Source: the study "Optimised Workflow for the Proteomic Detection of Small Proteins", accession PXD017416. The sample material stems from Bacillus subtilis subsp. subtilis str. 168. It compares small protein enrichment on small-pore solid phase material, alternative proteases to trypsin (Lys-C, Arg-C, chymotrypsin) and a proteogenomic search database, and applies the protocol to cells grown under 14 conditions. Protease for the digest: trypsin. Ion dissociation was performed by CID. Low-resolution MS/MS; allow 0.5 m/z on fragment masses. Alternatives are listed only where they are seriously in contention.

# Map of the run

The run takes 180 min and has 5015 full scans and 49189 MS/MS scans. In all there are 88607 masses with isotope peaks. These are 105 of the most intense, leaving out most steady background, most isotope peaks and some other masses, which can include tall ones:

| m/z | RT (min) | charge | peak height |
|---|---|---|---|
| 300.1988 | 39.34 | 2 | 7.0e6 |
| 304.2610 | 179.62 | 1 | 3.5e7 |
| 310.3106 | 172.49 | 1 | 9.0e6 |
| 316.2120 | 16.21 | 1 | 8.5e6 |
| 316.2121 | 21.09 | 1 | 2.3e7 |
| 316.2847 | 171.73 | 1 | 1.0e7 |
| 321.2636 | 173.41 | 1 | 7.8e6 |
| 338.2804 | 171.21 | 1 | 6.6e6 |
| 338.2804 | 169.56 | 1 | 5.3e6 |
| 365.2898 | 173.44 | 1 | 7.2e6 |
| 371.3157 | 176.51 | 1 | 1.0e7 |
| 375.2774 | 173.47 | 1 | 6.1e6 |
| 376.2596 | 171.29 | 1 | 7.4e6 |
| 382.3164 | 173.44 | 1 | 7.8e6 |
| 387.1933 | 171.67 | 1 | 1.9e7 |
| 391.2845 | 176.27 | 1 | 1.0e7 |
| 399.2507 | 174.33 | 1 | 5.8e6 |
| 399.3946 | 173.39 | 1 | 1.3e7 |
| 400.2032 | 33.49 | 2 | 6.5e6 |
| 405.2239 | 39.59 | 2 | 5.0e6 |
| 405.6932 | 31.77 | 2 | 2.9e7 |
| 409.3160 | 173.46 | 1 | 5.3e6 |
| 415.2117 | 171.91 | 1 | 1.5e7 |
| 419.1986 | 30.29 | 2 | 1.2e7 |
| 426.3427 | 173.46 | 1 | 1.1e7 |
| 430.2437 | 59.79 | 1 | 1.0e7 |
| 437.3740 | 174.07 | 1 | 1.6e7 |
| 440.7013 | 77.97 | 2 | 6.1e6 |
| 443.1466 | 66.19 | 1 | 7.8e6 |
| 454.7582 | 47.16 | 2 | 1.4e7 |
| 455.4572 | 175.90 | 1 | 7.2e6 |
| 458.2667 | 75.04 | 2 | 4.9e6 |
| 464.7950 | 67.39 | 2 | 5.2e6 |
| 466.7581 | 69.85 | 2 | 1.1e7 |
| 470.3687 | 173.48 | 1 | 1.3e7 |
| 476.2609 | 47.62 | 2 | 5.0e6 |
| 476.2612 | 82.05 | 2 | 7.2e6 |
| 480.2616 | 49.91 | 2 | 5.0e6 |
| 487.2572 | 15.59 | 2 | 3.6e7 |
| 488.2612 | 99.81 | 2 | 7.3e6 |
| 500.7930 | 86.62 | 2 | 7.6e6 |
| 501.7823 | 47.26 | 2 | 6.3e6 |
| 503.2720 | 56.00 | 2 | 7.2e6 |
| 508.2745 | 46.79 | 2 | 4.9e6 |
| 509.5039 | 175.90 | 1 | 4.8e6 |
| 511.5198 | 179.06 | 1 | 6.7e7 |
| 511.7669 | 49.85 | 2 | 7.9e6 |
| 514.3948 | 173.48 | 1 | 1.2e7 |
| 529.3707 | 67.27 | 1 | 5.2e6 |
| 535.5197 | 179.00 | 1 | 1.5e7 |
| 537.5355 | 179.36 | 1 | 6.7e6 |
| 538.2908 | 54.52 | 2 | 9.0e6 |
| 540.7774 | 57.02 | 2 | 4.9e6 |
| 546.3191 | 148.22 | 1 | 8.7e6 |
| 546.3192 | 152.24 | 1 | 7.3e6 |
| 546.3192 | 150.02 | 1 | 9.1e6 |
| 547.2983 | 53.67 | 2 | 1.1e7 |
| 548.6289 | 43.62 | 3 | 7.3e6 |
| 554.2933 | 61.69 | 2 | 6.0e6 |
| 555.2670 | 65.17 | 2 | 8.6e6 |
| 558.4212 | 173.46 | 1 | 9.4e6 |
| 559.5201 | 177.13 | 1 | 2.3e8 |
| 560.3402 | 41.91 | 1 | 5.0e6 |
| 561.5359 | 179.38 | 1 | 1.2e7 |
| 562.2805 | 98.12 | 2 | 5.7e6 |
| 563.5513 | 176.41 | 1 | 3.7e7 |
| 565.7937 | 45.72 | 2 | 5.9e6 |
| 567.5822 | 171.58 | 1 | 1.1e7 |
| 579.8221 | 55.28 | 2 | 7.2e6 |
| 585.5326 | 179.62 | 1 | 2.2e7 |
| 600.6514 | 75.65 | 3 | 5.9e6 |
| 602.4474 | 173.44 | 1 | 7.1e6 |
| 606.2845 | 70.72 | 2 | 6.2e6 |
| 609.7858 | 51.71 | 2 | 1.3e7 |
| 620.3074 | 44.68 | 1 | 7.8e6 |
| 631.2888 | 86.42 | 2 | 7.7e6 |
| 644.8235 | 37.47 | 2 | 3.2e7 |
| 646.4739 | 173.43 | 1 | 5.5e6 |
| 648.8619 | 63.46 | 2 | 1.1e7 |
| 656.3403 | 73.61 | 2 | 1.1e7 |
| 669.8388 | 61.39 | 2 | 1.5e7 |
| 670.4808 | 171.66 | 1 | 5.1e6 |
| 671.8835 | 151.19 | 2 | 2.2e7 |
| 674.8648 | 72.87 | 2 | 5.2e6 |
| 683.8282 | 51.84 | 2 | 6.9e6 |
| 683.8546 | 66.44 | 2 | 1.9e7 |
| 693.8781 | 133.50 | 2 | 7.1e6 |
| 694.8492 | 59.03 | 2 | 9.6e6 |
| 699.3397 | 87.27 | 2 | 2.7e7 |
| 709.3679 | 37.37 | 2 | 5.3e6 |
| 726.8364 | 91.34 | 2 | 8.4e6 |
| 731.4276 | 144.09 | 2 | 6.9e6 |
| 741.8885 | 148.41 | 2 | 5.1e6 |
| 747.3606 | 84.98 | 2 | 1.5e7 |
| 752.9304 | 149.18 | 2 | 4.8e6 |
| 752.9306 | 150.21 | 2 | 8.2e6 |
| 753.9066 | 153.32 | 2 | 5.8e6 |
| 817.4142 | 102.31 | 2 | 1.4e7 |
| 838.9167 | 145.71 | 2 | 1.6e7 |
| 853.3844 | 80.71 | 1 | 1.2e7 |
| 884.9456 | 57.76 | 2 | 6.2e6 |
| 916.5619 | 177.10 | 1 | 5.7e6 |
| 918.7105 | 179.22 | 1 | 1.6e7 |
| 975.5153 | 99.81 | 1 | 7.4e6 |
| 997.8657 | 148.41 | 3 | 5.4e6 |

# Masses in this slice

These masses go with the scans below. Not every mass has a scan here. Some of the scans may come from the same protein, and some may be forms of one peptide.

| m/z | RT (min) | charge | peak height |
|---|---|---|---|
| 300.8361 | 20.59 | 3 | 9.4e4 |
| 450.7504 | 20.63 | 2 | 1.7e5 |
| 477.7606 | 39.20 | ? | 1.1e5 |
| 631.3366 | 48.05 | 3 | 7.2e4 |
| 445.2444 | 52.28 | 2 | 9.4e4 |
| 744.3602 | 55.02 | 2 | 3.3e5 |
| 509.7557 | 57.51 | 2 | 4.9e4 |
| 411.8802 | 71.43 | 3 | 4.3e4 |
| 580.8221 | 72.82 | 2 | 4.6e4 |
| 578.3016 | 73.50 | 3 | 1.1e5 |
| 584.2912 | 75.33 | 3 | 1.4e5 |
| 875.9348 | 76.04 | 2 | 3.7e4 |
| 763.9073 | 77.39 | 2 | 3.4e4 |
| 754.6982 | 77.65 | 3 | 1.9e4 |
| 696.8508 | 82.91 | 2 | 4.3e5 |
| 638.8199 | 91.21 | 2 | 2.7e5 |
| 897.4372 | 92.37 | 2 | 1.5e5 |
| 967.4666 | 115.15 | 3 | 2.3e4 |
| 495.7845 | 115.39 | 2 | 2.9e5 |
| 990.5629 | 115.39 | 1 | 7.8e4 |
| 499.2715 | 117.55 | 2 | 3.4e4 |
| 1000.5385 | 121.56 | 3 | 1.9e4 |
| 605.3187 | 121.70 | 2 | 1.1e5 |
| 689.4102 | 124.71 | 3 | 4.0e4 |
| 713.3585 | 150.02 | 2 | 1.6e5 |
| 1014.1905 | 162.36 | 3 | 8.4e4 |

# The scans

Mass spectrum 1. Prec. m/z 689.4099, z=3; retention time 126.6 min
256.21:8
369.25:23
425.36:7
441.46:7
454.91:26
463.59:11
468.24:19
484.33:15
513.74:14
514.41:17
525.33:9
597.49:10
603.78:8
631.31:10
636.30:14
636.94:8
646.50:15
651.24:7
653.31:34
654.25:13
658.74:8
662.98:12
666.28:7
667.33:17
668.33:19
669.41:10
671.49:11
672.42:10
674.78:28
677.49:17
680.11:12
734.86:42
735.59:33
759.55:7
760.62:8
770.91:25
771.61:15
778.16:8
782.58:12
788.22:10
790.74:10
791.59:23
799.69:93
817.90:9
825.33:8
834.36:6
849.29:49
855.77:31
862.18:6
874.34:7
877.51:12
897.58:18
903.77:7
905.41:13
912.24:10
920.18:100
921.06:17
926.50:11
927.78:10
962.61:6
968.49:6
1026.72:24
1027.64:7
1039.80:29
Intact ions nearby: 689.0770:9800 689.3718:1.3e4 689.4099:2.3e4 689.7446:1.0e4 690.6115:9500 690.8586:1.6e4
Assignment: unknown

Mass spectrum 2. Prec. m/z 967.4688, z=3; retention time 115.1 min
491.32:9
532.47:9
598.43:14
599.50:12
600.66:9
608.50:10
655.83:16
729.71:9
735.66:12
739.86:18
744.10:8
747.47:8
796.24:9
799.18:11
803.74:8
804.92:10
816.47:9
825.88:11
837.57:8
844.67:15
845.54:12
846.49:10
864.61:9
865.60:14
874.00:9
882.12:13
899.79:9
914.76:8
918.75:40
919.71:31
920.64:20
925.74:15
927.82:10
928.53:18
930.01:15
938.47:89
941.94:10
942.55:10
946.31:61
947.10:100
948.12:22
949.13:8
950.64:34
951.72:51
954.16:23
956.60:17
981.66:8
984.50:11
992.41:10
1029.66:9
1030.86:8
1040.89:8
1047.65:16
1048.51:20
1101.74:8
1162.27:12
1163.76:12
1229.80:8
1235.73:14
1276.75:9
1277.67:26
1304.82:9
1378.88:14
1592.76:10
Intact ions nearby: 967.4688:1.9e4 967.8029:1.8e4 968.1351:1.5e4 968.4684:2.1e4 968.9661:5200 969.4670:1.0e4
Assignment: (carb)-RIETGMIHVNDTTINDEPNVAFGGEK
Match confidence: 35%
Marked peaks: y18-H2O 2+ 951.72, y9 918.75, y10 1047.65, b7 844.67, b16 2+ 927.82, b17 2+ 992.41, y6 608.50, y12 1276.75, b18 2+ 1040.89, b8 981.66

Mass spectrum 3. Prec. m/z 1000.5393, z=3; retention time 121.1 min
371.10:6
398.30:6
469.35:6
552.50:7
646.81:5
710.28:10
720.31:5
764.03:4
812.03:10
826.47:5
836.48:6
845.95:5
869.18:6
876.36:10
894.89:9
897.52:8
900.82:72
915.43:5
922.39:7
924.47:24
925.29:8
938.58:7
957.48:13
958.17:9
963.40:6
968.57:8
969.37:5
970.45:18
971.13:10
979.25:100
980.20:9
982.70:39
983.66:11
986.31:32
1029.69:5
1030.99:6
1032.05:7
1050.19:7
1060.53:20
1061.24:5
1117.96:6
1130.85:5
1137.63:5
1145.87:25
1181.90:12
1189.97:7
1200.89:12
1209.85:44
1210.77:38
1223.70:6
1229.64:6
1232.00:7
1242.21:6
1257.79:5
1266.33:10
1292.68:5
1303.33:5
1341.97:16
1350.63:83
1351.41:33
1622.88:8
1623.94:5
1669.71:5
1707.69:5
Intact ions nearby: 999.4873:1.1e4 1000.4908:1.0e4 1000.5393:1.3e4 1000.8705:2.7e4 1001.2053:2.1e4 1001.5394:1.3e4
Assignment: (carb)-SVAPALGAGNGVVLKPHEETPIC(cam)GGTLIAK
Match confidence: 35%
Marked peaks: y27 2+ 1350.63, y27 3+ 900.82, y24 2+ 1209.85, b20 2+ 986.31, y22 2+ 1145.87, y28 3+ 924.47, y20 2+ 1060.53, y29 3+ 957.48, y24-H2O 2+ 1200.89, y15 2+ 812.03, b8 710.28, y16 2+ 876.36, y25 2+ 1266.33, y15 1622.88, b11 938.58, b5 469.35, b4 398.30, y15 13C 1623.94, y9-NH3 915.43, y10 1029.69, y26-H2O 2+ 1292.68

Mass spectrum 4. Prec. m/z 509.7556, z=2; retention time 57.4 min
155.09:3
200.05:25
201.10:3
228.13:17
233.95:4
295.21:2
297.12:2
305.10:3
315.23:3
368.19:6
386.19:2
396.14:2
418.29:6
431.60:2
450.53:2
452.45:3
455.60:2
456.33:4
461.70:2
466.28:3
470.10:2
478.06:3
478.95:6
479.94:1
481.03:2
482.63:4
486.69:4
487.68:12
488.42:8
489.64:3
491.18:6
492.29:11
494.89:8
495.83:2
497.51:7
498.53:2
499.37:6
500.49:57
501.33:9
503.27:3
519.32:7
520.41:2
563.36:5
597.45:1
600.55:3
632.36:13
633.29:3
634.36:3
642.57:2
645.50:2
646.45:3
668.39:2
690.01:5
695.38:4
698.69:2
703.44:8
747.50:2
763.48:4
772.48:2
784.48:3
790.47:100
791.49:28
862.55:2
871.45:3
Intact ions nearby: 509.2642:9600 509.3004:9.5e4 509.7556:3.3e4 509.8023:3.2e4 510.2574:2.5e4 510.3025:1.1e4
Assignment: (carb)-LVEAGETEK
Match confidence: 50%
Marked peaks: precursor-H2O 2+ 500.49, a2 228.13, y4-H2O 488.42, y5 563.36, y7 763.48, b4 456.33, y8 862.55

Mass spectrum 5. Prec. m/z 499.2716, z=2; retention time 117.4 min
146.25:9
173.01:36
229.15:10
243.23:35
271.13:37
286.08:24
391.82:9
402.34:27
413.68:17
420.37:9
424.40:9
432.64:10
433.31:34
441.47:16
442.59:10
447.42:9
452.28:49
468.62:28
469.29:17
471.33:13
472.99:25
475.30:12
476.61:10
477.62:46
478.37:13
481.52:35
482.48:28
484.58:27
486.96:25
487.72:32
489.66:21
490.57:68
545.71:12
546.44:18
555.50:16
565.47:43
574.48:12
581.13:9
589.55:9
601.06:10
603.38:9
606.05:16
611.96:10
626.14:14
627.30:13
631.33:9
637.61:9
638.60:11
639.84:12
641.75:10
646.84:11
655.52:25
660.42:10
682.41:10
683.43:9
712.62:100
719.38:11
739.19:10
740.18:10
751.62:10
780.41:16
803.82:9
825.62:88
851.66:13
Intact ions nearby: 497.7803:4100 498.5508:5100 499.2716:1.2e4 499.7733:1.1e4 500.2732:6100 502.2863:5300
Assignment: (carb)-ELFLYAAK
Match confidence: 90%
Marked peaks: y6 712.62, y7 825.62, precursor-H2O 2+ 490.57, y4 452.28, y5 565.47, y3-H2O 271.13, b1 173.01, b3 433.31, b2 286.08, b4 546.44, b6 780.41, b7 851.66

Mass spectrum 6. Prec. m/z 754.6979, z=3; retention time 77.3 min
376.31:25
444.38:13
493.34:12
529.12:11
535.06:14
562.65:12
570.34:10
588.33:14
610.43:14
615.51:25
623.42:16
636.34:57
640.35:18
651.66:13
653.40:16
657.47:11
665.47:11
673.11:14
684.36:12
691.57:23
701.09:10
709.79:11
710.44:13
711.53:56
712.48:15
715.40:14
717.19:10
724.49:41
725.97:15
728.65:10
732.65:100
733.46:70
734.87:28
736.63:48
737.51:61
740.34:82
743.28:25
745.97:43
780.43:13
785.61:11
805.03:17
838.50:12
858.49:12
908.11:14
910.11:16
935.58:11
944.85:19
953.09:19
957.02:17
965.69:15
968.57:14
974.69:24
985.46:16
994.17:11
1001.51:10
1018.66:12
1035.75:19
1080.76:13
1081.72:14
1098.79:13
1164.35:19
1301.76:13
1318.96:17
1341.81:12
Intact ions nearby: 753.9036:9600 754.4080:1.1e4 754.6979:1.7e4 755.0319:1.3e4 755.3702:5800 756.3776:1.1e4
Assignment: WQEGSSPNVLENK(carb)NPYTQK
Match confidence: 90%
Marked peaks: y5 636.34, y12 2+ 745.97, y3 376.31, y17 2+ 974.69, b14-H2O 2+ 805.03, y16 2+ 910.11, b9 985.46, b5 588.33, b12 1341.81, b9 2+ 493.34, b5-H2O 570.34

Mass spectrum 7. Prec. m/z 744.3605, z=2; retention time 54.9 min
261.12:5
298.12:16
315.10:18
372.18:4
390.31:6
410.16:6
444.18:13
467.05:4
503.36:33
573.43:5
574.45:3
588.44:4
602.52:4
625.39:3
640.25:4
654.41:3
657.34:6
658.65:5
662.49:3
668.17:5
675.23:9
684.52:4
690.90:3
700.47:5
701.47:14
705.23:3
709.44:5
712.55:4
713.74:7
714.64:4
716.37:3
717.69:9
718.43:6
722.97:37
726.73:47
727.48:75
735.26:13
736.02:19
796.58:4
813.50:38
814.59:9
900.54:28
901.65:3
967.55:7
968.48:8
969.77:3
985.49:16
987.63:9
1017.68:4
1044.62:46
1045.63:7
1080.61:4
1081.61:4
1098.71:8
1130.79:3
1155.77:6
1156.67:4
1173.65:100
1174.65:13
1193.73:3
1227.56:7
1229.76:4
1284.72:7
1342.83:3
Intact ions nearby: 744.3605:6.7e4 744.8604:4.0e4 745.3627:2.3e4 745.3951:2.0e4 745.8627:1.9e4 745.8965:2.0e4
Assignment: WQEGSSPNVLENK
Match confidence: 99%
Marked peaks: y11 1173.65, y10 1044.62, y7 813.50, y4 503.36, y8 900.54, b2 315.10, b2-NH3 298.12, b9 985.49, precursor-H2O 2+ 735.26, y11 13C 1174.65, b3 444.18, y9 987.63, y7 13C 814.59, b6 675.23, b9-NH3 968.48, b10 1098.71, b11 1227.56, y12-NH3 1284.72, y10 13C 1045.63, b9-H2O 967.55, y3 390.31, b6-H2O 657.34, y2 261.12, y3-H2O 372.18, y5 602.52, b10-H2O 1080.61, b5 588.44, y6 716.37, y8 13C 901.65

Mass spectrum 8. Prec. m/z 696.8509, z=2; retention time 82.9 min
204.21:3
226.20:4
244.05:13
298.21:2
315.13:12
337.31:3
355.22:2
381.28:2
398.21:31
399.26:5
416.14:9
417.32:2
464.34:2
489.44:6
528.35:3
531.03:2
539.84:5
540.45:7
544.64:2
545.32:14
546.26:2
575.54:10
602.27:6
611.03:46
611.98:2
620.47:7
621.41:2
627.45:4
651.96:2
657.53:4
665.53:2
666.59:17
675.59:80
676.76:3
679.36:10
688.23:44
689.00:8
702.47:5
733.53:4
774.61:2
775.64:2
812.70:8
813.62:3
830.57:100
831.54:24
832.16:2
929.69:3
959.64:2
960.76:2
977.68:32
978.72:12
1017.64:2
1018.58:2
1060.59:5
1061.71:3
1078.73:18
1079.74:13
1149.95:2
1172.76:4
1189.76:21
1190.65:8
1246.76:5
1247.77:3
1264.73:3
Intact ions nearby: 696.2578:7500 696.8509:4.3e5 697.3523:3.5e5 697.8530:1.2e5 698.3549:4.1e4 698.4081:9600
Assignment: (carb)-EAATFPIRMEGK
Match confidence: 90%
Marked peaks: y7 830.57, y11 2+ 611.03, precursor-H2O 2+ 688.23, y8 977.68, b4-H2O 398.21, y7 13C 831.54, b10 1189.76, y9 1078.73, b5-H2O 545.32, b2 244.05, y9 13C 1079.74, b3 315.13, y8 13C 978.72, y10 2+ 575.54, b4 or y7 2+ 416.14, y7-H2O 812.70, b10 13C 1190.65, y5 620.47, y8 2+ 489.44, b11 1246.76, y9 2+ 539.84, b4-H2O 13C 399.26, b10-NH3 1172.76, y6 733.53, b2-H2O 226.20, b11 13C 1247.77, y2 204.21, b8 929.69, y4 464.34, y5 13C 621.41, y8-H2O 959.64, b5-H2O 13C 546.26

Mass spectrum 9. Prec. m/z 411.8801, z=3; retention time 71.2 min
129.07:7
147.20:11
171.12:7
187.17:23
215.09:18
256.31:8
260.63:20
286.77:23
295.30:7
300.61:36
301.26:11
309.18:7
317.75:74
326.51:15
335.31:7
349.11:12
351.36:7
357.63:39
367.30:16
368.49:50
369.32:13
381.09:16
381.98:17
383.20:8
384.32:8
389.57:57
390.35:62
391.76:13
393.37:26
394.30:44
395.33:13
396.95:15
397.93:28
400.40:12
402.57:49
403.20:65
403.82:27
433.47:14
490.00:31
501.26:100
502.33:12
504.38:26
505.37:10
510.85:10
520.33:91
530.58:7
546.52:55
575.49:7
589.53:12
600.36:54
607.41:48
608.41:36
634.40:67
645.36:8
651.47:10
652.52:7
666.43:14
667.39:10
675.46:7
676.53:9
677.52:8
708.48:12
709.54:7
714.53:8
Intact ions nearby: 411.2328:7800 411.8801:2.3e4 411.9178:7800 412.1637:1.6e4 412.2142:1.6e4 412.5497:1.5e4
Assignment: KWDAVNPFEK
Match confidence: 98%
Marked peaks: b4 501.26, y4 520.33, y5 2+ 317.75, y5 634.40, y7 2+ 403.20, b5 600.36, b6 2+ 357.63, b5 2+ 300.61, y6 2+ 367.30, b4 13C 502.33, y1 147.20, b6 714.53, y1-H2O 129.07

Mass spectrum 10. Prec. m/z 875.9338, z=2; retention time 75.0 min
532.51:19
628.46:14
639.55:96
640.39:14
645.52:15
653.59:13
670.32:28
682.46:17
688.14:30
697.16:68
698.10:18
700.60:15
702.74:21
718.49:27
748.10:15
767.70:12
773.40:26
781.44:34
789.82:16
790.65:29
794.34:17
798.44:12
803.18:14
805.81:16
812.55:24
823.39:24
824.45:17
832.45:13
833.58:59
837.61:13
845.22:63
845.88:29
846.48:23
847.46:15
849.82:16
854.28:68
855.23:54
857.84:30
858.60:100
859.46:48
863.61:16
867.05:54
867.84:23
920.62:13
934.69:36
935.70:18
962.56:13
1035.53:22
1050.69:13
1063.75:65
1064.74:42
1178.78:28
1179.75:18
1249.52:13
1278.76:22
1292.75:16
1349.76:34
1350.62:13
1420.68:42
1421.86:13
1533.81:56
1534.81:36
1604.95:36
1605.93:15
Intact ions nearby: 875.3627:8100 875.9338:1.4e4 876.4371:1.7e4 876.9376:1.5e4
Assignment: ATADDVDEAYRAAALAK
Match confidence: 99%
Marked peaks: y12 2+ 639.55, y13 2+ 697.16, y10 1063.75, b15 1533.81, precursor-H2O 2+ 867.05, b14 1420.68, y10 13C 1064.74, b15 13C 1534.81, b16 1604.95, y9 934.69, b13 1349.76, y11 1178.78, b7-H2O 670.32, b12 1278.76, y10 2+ 532.51, y11 13C 1179.75, y9 13C 935.70, y8 863.61, b16 13C 1605.93, y7 700.60, b16 2+ 803.18, b14 13C 1421.86, b13 13C 1350.62, b15 2+ 767.70

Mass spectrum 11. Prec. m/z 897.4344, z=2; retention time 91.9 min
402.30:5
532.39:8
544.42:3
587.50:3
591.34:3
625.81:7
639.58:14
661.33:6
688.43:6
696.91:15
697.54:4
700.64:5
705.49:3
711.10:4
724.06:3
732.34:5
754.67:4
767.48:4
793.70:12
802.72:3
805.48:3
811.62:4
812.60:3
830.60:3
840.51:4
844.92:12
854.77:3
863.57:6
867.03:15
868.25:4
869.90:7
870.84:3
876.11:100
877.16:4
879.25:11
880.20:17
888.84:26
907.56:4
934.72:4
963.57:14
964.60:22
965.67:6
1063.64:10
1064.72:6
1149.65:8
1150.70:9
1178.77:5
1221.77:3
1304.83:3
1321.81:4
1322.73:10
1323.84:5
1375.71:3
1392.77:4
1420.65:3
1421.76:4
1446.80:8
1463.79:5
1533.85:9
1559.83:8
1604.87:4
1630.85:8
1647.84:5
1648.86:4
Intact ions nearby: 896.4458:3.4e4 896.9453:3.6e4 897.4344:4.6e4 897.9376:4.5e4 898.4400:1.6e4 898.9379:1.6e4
Compared with scan 10, the neutral mass is about 43.00 Da heavier. Shared peaks include scan 10's y7, y8, y9, y10, y10 2+, y11 and y12 2+. Shifted by that mass: scan 10's b14 to 1463.79, b16 to 1647.84.
Assignment: (carb)-ATADDVDEAYRAAALAK
Match confidence: 90%
Marked peaks: y13 2+ or b13 2+ 696.91, y12 2+ 639.58, y10 1063.64, b16-NH3 1630.85, b14-NH3 1446.80, y10 2+ 532.39, b15-NH3 1559.83, y10 13C 1064.72, y8 863.57, b14 1463.79, b16 1647.84, y11 1178.77, y7 700.64, y9 934.72, b16 13C 1648.86, y16 2+ 840.51, y6 544.42

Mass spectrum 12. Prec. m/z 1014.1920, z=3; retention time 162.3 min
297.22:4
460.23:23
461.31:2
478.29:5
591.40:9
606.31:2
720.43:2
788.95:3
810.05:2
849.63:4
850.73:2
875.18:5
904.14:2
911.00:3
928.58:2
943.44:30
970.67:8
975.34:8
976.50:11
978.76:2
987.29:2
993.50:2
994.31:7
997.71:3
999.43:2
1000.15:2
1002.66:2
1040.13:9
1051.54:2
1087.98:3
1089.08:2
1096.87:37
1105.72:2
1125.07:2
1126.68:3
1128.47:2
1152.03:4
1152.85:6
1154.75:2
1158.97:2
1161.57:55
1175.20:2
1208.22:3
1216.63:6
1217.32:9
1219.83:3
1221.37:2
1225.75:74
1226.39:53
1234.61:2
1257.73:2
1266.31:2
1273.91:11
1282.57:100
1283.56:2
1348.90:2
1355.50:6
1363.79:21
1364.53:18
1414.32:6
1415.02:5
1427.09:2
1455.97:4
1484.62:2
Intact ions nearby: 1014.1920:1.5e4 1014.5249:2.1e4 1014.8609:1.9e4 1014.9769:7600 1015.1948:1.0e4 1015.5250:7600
Assignment: (carb)-AVTYIEENEEAIIYLIMEELGGTRLK
Match confidence: 20%
Lower-ranked matches: (carb)-AVTYIEENEEAIIYLIMEEIGGTRLK 20%
These differ only by I and L, which have the same mass.
Marked peaks for the leading candidate: y22 2+ 1282.57, y21 2+ 1225.75, y20 2+ 1161.57, y19 2+ 1096.87, y24 3+ 943.44, b4-H2O 460.23, y23 2+ 1363.79, y25 3+ 976.50, b5 591.40, y17 2+ 975.34, y21-H2O 2+ 1216.63, y24 2+ 1414.32, y15 2+ 875.18, b4 478.29, b3-H2O 297.22, y9 1002.66, b4-H2O 13C 461.31

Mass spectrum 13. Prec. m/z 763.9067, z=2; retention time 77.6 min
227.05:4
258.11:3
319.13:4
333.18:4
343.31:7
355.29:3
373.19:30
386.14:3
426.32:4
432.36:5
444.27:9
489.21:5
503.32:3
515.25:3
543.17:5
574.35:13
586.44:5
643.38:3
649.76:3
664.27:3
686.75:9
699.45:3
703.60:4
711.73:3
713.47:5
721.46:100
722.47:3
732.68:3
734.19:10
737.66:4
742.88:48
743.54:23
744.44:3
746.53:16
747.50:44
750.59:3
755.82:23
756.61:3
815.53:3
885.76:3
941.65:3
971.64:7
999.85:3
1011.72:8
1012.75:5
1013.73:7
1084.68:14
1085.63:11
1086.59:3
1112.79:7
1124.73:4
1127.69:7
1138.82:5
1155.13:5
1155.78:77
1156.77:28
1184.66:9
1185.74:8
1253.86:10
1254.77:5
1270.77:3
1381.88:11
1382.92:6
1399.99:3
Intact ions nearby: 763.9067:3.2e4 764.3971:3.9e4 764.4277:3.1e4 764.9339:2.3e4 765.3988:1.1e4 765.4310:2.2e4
Assignment: (cam)-TVEQAIEEGAVPVK
Match confidence: 35%
Marked peaks: precursor-NH3 2+ 755.82, b11 1184.66, b11 13C 1185.74, y3 343.31, b5 586.44, b4 515.25, y9 941.65, b2 258.11

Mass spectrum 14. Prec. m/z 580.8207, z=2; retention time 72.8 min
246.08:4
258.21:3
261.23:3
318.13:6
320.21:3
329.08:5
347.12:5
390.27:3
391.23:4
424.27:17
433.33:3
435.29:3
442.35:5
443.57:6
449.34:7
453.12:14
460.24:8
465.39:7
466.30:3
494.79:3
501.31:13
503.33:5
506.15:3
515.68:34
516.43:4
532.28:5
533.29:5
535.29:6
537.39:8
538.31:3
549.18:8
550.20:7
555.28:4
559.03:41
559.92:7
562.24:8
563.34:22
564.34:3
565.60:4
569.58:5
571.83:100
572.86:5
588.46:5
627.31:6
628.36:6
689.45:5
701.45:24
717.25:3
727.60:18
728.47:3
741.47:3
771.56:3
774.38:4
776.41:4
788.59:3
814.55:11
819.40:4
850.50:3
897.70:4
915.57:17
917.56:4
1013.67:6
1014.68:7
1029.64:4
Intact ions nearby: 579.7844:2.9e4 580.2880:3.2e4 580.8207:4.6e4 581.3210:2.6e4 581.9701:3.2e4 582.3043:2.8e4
Assignment: MNTLIQEAIK
Match confidence: 99%
Marked peaks: precursor-H2O 2+ 571.83, y9 2+ 515.68, y6 701.45, y8 915.57, y7 814.55, b4 or y4 460.24, b9 1014.68, b3-H2O 329.08, y5 588.46, b3 347.12, b2 246.08, y9 1029.64, b5-H2O 555.28

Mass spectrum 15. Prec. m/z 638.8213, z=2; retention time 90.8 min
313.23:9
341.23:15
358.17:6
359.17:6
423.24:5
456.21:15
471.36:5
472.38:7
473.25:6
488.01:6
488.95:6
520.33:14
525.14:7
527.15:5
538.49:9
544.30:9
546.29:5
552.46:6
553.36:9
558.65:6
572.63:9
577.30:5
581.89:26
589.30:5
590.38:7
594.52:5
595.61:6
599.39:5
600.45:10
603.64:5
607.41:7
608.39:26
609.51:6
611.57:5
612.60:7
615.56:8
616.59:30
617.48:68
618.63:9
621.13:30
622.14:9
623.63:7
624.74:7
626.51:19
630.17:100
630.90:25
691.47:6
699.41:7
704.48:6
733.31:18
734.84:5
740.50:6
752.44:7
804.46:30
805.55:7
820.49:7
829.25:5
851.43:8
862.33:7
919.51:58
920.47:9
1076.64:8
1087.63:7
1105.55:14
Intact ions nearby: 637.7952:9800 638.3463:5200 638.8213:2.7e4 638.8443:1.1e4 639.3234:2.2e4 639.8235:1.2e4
Assignment: (carb)-KWDAVNPFEK
Match confidence: 75%
Lower-ranked matches: K(carb)WDAVNPFEK 15%
Too few site-determining ions to place the modification firmly.
Marked peaks for the leading candidate: precursor-H2O 2+ 630.17, y8 919.51, y7 804.46, y6 733.31, b3-NH3 456.21, b2-NH3 341.23, y9 1105.55, y4 520.33, b4 544.30, y9 2+ 553.36, y8 13C 920.47, y9-H2O 1087.63, y7 13C 805.55, b2 358.17, b3 473.25, y3 423.24

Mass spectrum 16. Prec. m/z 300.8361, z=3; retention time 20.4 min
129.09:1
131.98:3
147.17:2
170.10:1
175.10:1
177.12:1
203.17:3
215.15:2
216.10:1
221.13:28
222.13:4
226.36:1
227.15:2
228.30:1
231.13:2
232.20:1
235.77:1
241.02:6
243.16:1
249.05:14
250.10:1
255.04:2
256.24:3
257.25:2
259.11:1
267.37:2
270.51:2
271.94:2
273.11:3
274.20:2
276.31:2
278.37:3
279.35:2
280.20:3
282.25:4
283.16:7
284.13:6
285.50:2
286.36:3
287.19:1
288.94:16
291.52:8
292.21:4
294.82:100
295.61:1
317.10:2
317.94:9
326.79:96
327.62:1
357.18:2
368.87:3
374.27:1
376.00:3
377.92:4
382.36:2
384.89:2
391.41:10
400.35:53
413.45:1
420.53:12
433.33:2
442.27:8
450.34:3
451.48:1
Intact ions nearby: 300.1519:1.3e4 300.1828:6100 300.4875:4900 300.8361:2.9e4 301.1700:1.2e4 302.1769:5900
Assignment: TFTTFRK
Match confidence: 95%
Marked peaks: precursor-H2O 3+ 294.82, y5 2+ 326.79, y6 2+ 400.35, a2 221.13, b2 249.05, y6-H2O 2+ 391.41, y5-H2O 2+ 317.94, y3 450.34

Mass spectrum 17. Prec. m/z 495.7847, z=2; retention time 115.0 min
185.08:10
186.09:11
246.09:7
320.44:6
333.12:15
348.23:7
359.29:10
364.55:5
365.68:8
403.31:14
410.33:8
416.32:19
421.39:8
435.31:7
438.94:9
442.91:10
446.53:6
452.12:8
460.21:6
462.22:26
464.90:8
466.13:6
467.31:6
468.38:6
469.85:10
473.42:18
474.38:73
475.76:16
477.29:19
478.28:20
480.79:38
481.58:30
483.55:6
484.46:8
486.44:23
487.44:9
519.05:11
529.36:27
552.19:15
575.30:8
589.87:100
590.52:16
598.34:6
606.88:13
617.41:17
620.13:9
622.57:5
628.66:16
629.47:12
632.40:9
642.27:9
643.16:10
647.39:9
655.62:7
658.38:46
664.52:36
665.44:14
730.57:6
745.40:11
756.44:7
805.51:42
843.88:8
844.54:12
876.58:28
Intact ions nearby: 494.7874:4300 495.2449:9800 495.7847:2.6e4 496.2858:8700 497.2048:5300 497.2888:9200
Assignment: (carb)-AAFEIGLVK
Match confidence: 85%
Marked peaks: y6 658.38, y7 805.51, y8 876.58, y5 529.36, b4 462.22, y4 416.32, b3 333.12, y7 2+ 403.31, b8 844.54, b7 745.40, b2 186.09, y3 359.29, b6 632.40, y8 2+ 438.94, b5 575.30, y2 246.09

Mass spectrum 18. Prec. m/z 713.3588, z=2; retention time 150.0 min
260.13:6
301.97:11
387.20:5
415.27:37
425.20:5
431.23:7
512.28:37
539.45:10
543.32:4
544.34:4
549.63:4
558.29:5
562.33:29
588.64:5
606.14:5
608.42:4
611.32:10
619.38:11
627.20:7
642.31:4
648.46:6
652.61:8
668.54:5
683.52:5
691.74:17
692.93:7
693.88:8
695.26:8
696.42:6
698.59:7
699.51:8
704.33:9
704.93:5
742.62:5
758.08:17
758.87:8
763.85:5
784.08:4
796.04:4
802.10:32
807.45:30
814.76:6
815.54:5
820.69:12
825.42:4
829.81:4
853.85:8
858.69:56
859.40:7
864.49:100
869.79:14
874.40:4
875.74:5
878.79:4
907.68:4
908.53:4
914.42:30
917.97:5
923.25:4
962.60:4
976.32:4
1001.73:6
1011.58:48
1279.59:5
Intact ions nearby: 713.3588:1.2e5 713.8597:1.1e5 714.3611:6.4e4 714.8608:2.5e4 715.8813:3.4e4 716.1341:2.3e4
Assignment: (carb)-EELFGPVVSFMK
Match confidence: 90%
Marked peaks: y8 864.49, y9 1011.58, y4 512.28, b3 415.27, y7 807.45, b8 914.42, b4 562.33, b5 619.38, b2 301.97, y5 611.32, precursor-H2O 2+ 704.33, y2-H2O 260.13, a3 387.20, y3 425.20, b11 1279.59, b4-H2O 544.34

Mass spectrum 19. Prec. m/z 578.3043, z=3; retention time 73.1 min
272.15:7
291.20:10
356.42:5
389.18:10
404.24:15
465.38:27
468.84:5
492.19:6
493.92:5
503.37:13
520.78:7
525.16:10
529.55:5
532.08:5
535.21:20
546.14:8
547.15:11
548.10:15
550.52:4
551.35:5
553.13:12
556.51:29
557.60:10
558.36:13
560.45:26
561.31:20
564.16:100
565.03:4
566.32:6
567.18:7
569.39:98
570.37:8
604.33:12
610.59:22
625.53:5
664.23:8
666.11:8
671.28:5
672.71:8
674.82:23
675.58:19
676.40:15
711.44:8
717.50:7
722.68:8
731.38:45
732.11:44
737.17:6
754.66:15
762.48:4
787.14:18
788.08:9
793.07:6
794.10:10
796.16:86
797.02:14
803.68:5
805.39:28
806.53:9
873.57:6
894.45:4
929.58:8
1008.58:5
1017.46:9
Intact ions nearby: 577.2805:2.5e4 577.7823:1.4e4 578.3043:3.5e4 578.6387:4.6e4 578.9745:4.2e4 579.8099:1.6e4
Assignment: (carb)-VELENGHTVLAHVSGK
Match confidence: 75%
Marked peaks: y15 2+ 796.16, y14 2+ 731.38, b7-NH3 805.39, y13 2+ 674.82, y12 2+ 610.59, y3 291.20, b15 2+ 794.10, y10 2+ or y15-H2O 3+ 525.16, b7-NH3 13C 806.53, b12 2+ 672.71, y7 711.44, b2 272.15

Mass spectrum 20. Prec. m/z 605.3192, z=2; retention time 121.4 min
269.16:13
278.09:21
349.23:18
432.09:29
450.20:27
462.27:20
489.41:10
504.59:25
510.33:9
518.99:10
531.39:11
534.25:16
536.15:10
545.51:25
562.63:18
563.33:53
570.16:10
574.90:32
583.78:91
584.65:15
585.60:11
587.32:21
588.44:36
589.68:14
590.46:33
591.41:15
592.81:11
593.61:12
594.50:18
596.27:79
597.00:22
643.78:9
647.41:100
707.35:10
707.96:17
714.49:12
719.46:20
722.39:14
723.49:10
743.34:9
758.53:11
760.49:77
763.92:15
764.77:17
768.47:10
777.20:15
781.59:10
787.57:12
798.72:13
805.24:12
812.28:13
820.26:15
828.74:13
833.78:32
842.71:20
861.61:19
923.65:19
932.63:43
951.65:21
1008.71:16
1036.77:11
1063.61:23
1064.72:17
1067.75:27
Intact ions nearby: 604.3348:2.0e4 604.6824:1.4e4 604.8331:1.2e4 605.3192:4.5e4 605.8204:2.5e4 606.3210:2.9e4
Assignment: (carb)-VGSYIGQLAMK
Match confidence: 90%
Marked peaks: y6 647.41, precursor-H2O 2+ 596.27, y7 760.49, b5 563.33, b9 932.63, y5 590.46, y10 1067.75, b4 450.20, b10 1063.61, y2 278.09, y4 462.27, y8 923.65, b8 861.61, y3 349.23, b10 13C 1064.72, y5 13C 591.41, b3-H2O 269.16

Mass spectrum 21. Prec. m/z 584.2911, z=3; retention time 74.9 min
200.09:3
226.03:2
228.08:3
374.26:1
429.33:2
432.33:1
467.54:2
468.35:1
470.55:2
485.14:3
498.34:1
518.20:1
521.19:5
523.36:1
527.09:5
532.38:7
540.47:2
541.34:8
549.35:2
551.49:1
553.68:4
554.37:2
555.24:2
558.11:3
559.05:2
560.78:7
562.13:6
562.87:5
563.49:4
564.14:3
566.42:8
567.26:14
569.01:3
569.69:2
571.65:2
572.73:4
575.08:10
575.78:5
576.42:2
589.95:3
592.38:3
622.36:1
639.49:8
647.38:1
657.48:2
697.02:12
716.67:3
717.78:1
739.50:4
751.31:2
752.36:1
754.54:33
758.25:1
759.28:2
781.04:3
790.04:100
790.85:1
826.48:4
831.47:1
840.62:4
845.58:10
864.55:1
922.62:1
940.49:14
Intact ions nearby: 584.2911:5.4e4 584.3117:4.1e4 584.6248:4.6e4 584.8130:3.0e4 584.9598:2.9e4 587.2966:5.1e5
Same neutral mass as scan 10, at another charge and at about the same time. Recurring here: scan 10's y10 2+, y12 2+ and y13 2+.
Assignment: ATADDVDEAYRAAALAK
Match confidence: 99%
Marked peaks: y15 2+ 790.04, y14 2+ 754.54, y13 2+ 697.02, y12 2+ 639.49, y10 2+ 532.38, y16 2+ 840.62, y11 2+ 589.95, b3-H2O 226.03

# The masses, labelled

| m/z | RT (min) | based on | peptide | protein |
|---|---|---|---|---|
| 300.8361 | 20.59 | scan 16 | TFTTFRK | yfmT |
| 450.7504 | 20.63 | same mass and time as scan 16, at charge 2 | TFTTFRK | yfmT |
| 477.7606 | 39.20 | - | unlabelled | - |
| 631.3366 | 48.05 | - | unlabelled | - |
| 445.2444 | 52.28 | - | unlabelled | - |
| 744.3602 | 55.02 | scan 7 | WQEGSSPNVLENK | yfmT |
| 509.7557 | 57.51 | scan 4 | (carb)-LVEAGETEK (only a guess) | ypiA, if the peptide is right |
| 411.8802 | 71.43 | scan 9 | KWDAVNPFEK | yfmT |
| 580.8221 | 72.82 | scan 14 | MNTLIQEAIK | ypiA |
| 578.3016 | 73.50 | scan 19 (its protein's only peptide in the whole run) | (carb)-VELENGHTVLAHVSGK (uncertain) | infA, if the peptide is right (rests on one peptide) |
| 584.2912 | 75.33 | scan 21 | ATADDVDEAYRAAALAK | yfmT |
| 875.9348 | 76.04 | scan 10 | ATADDVDEAYRAAALAK | yfmT |
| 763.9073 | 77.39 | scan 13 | (cam)-TVEQAIEEGAVPVK (only a guess) | yfmT, if the peptide is right |
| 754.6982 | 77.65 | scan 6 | WQEGSSPNVLENK(carb)NPYTQK | yfmT |
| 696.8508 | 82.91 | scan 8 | (carb)-EAATFPIRMEGK | yfmT |
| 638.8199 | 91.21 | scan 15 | (carb)-KWDAVNPFEK (site uncertain) | yfmT |
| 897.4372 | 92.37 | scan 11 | (carb)-ATADDVDEAYRAAALAK | yfmT |
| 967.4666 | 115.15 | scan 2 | (carb)-RIETGMIHVNDTTINDEPNVAFGGEK (only a guess) | yfmT, if the peptide is right |
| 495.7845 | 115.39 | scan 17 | (carb)-AAFEIGLVK | yfmT |
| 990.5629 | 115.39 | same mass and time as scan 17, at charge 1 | (carb)-AAFEIGLVK | yfmT |
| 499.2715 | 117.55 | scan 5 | (carb)-ELFLYAAK | ypiA |
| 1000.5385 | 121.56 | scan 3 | (carb)-SVAPALGAGNGVVLKPHEETPIC(cam)GGTLIAK (only a guess) | yfmT, if the peptide is right |
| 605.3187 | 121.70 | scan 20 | (carb)-VGSYIGQLAMK | yfmT |
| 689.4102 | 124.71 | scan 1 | unlabelled | - |
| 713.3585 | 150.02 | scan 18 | (carb)-EELFGPVVSFMK | yfmT |
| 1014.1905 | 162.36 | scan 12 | (carb)-AVTYIEENEEAIIYLIMEELGGTRLK (only a guess) | yfmT, if the peptide is right |

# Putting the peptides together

- Scans 5 and 14: 2 peptides of TPR repeat-containing protein YpiA (ypiA, P54389). These scans cover residues 1-10 and 273-280 of its 423 residues. Scan 4 may belong here too.
- Scans 6, 7, 8, 9, 10, 11, 15, 16, 17, 18, 20 and 21: 9 peptides of Benzaldehyde dehydrogenase YfmT (yfmT, O06478). These scans cover residues 16-58, 60-69, 102-110, 115-126, 235-245 and 380-391 of its 485 residues. Scans 2, 3, 12 and 13 may belong here too.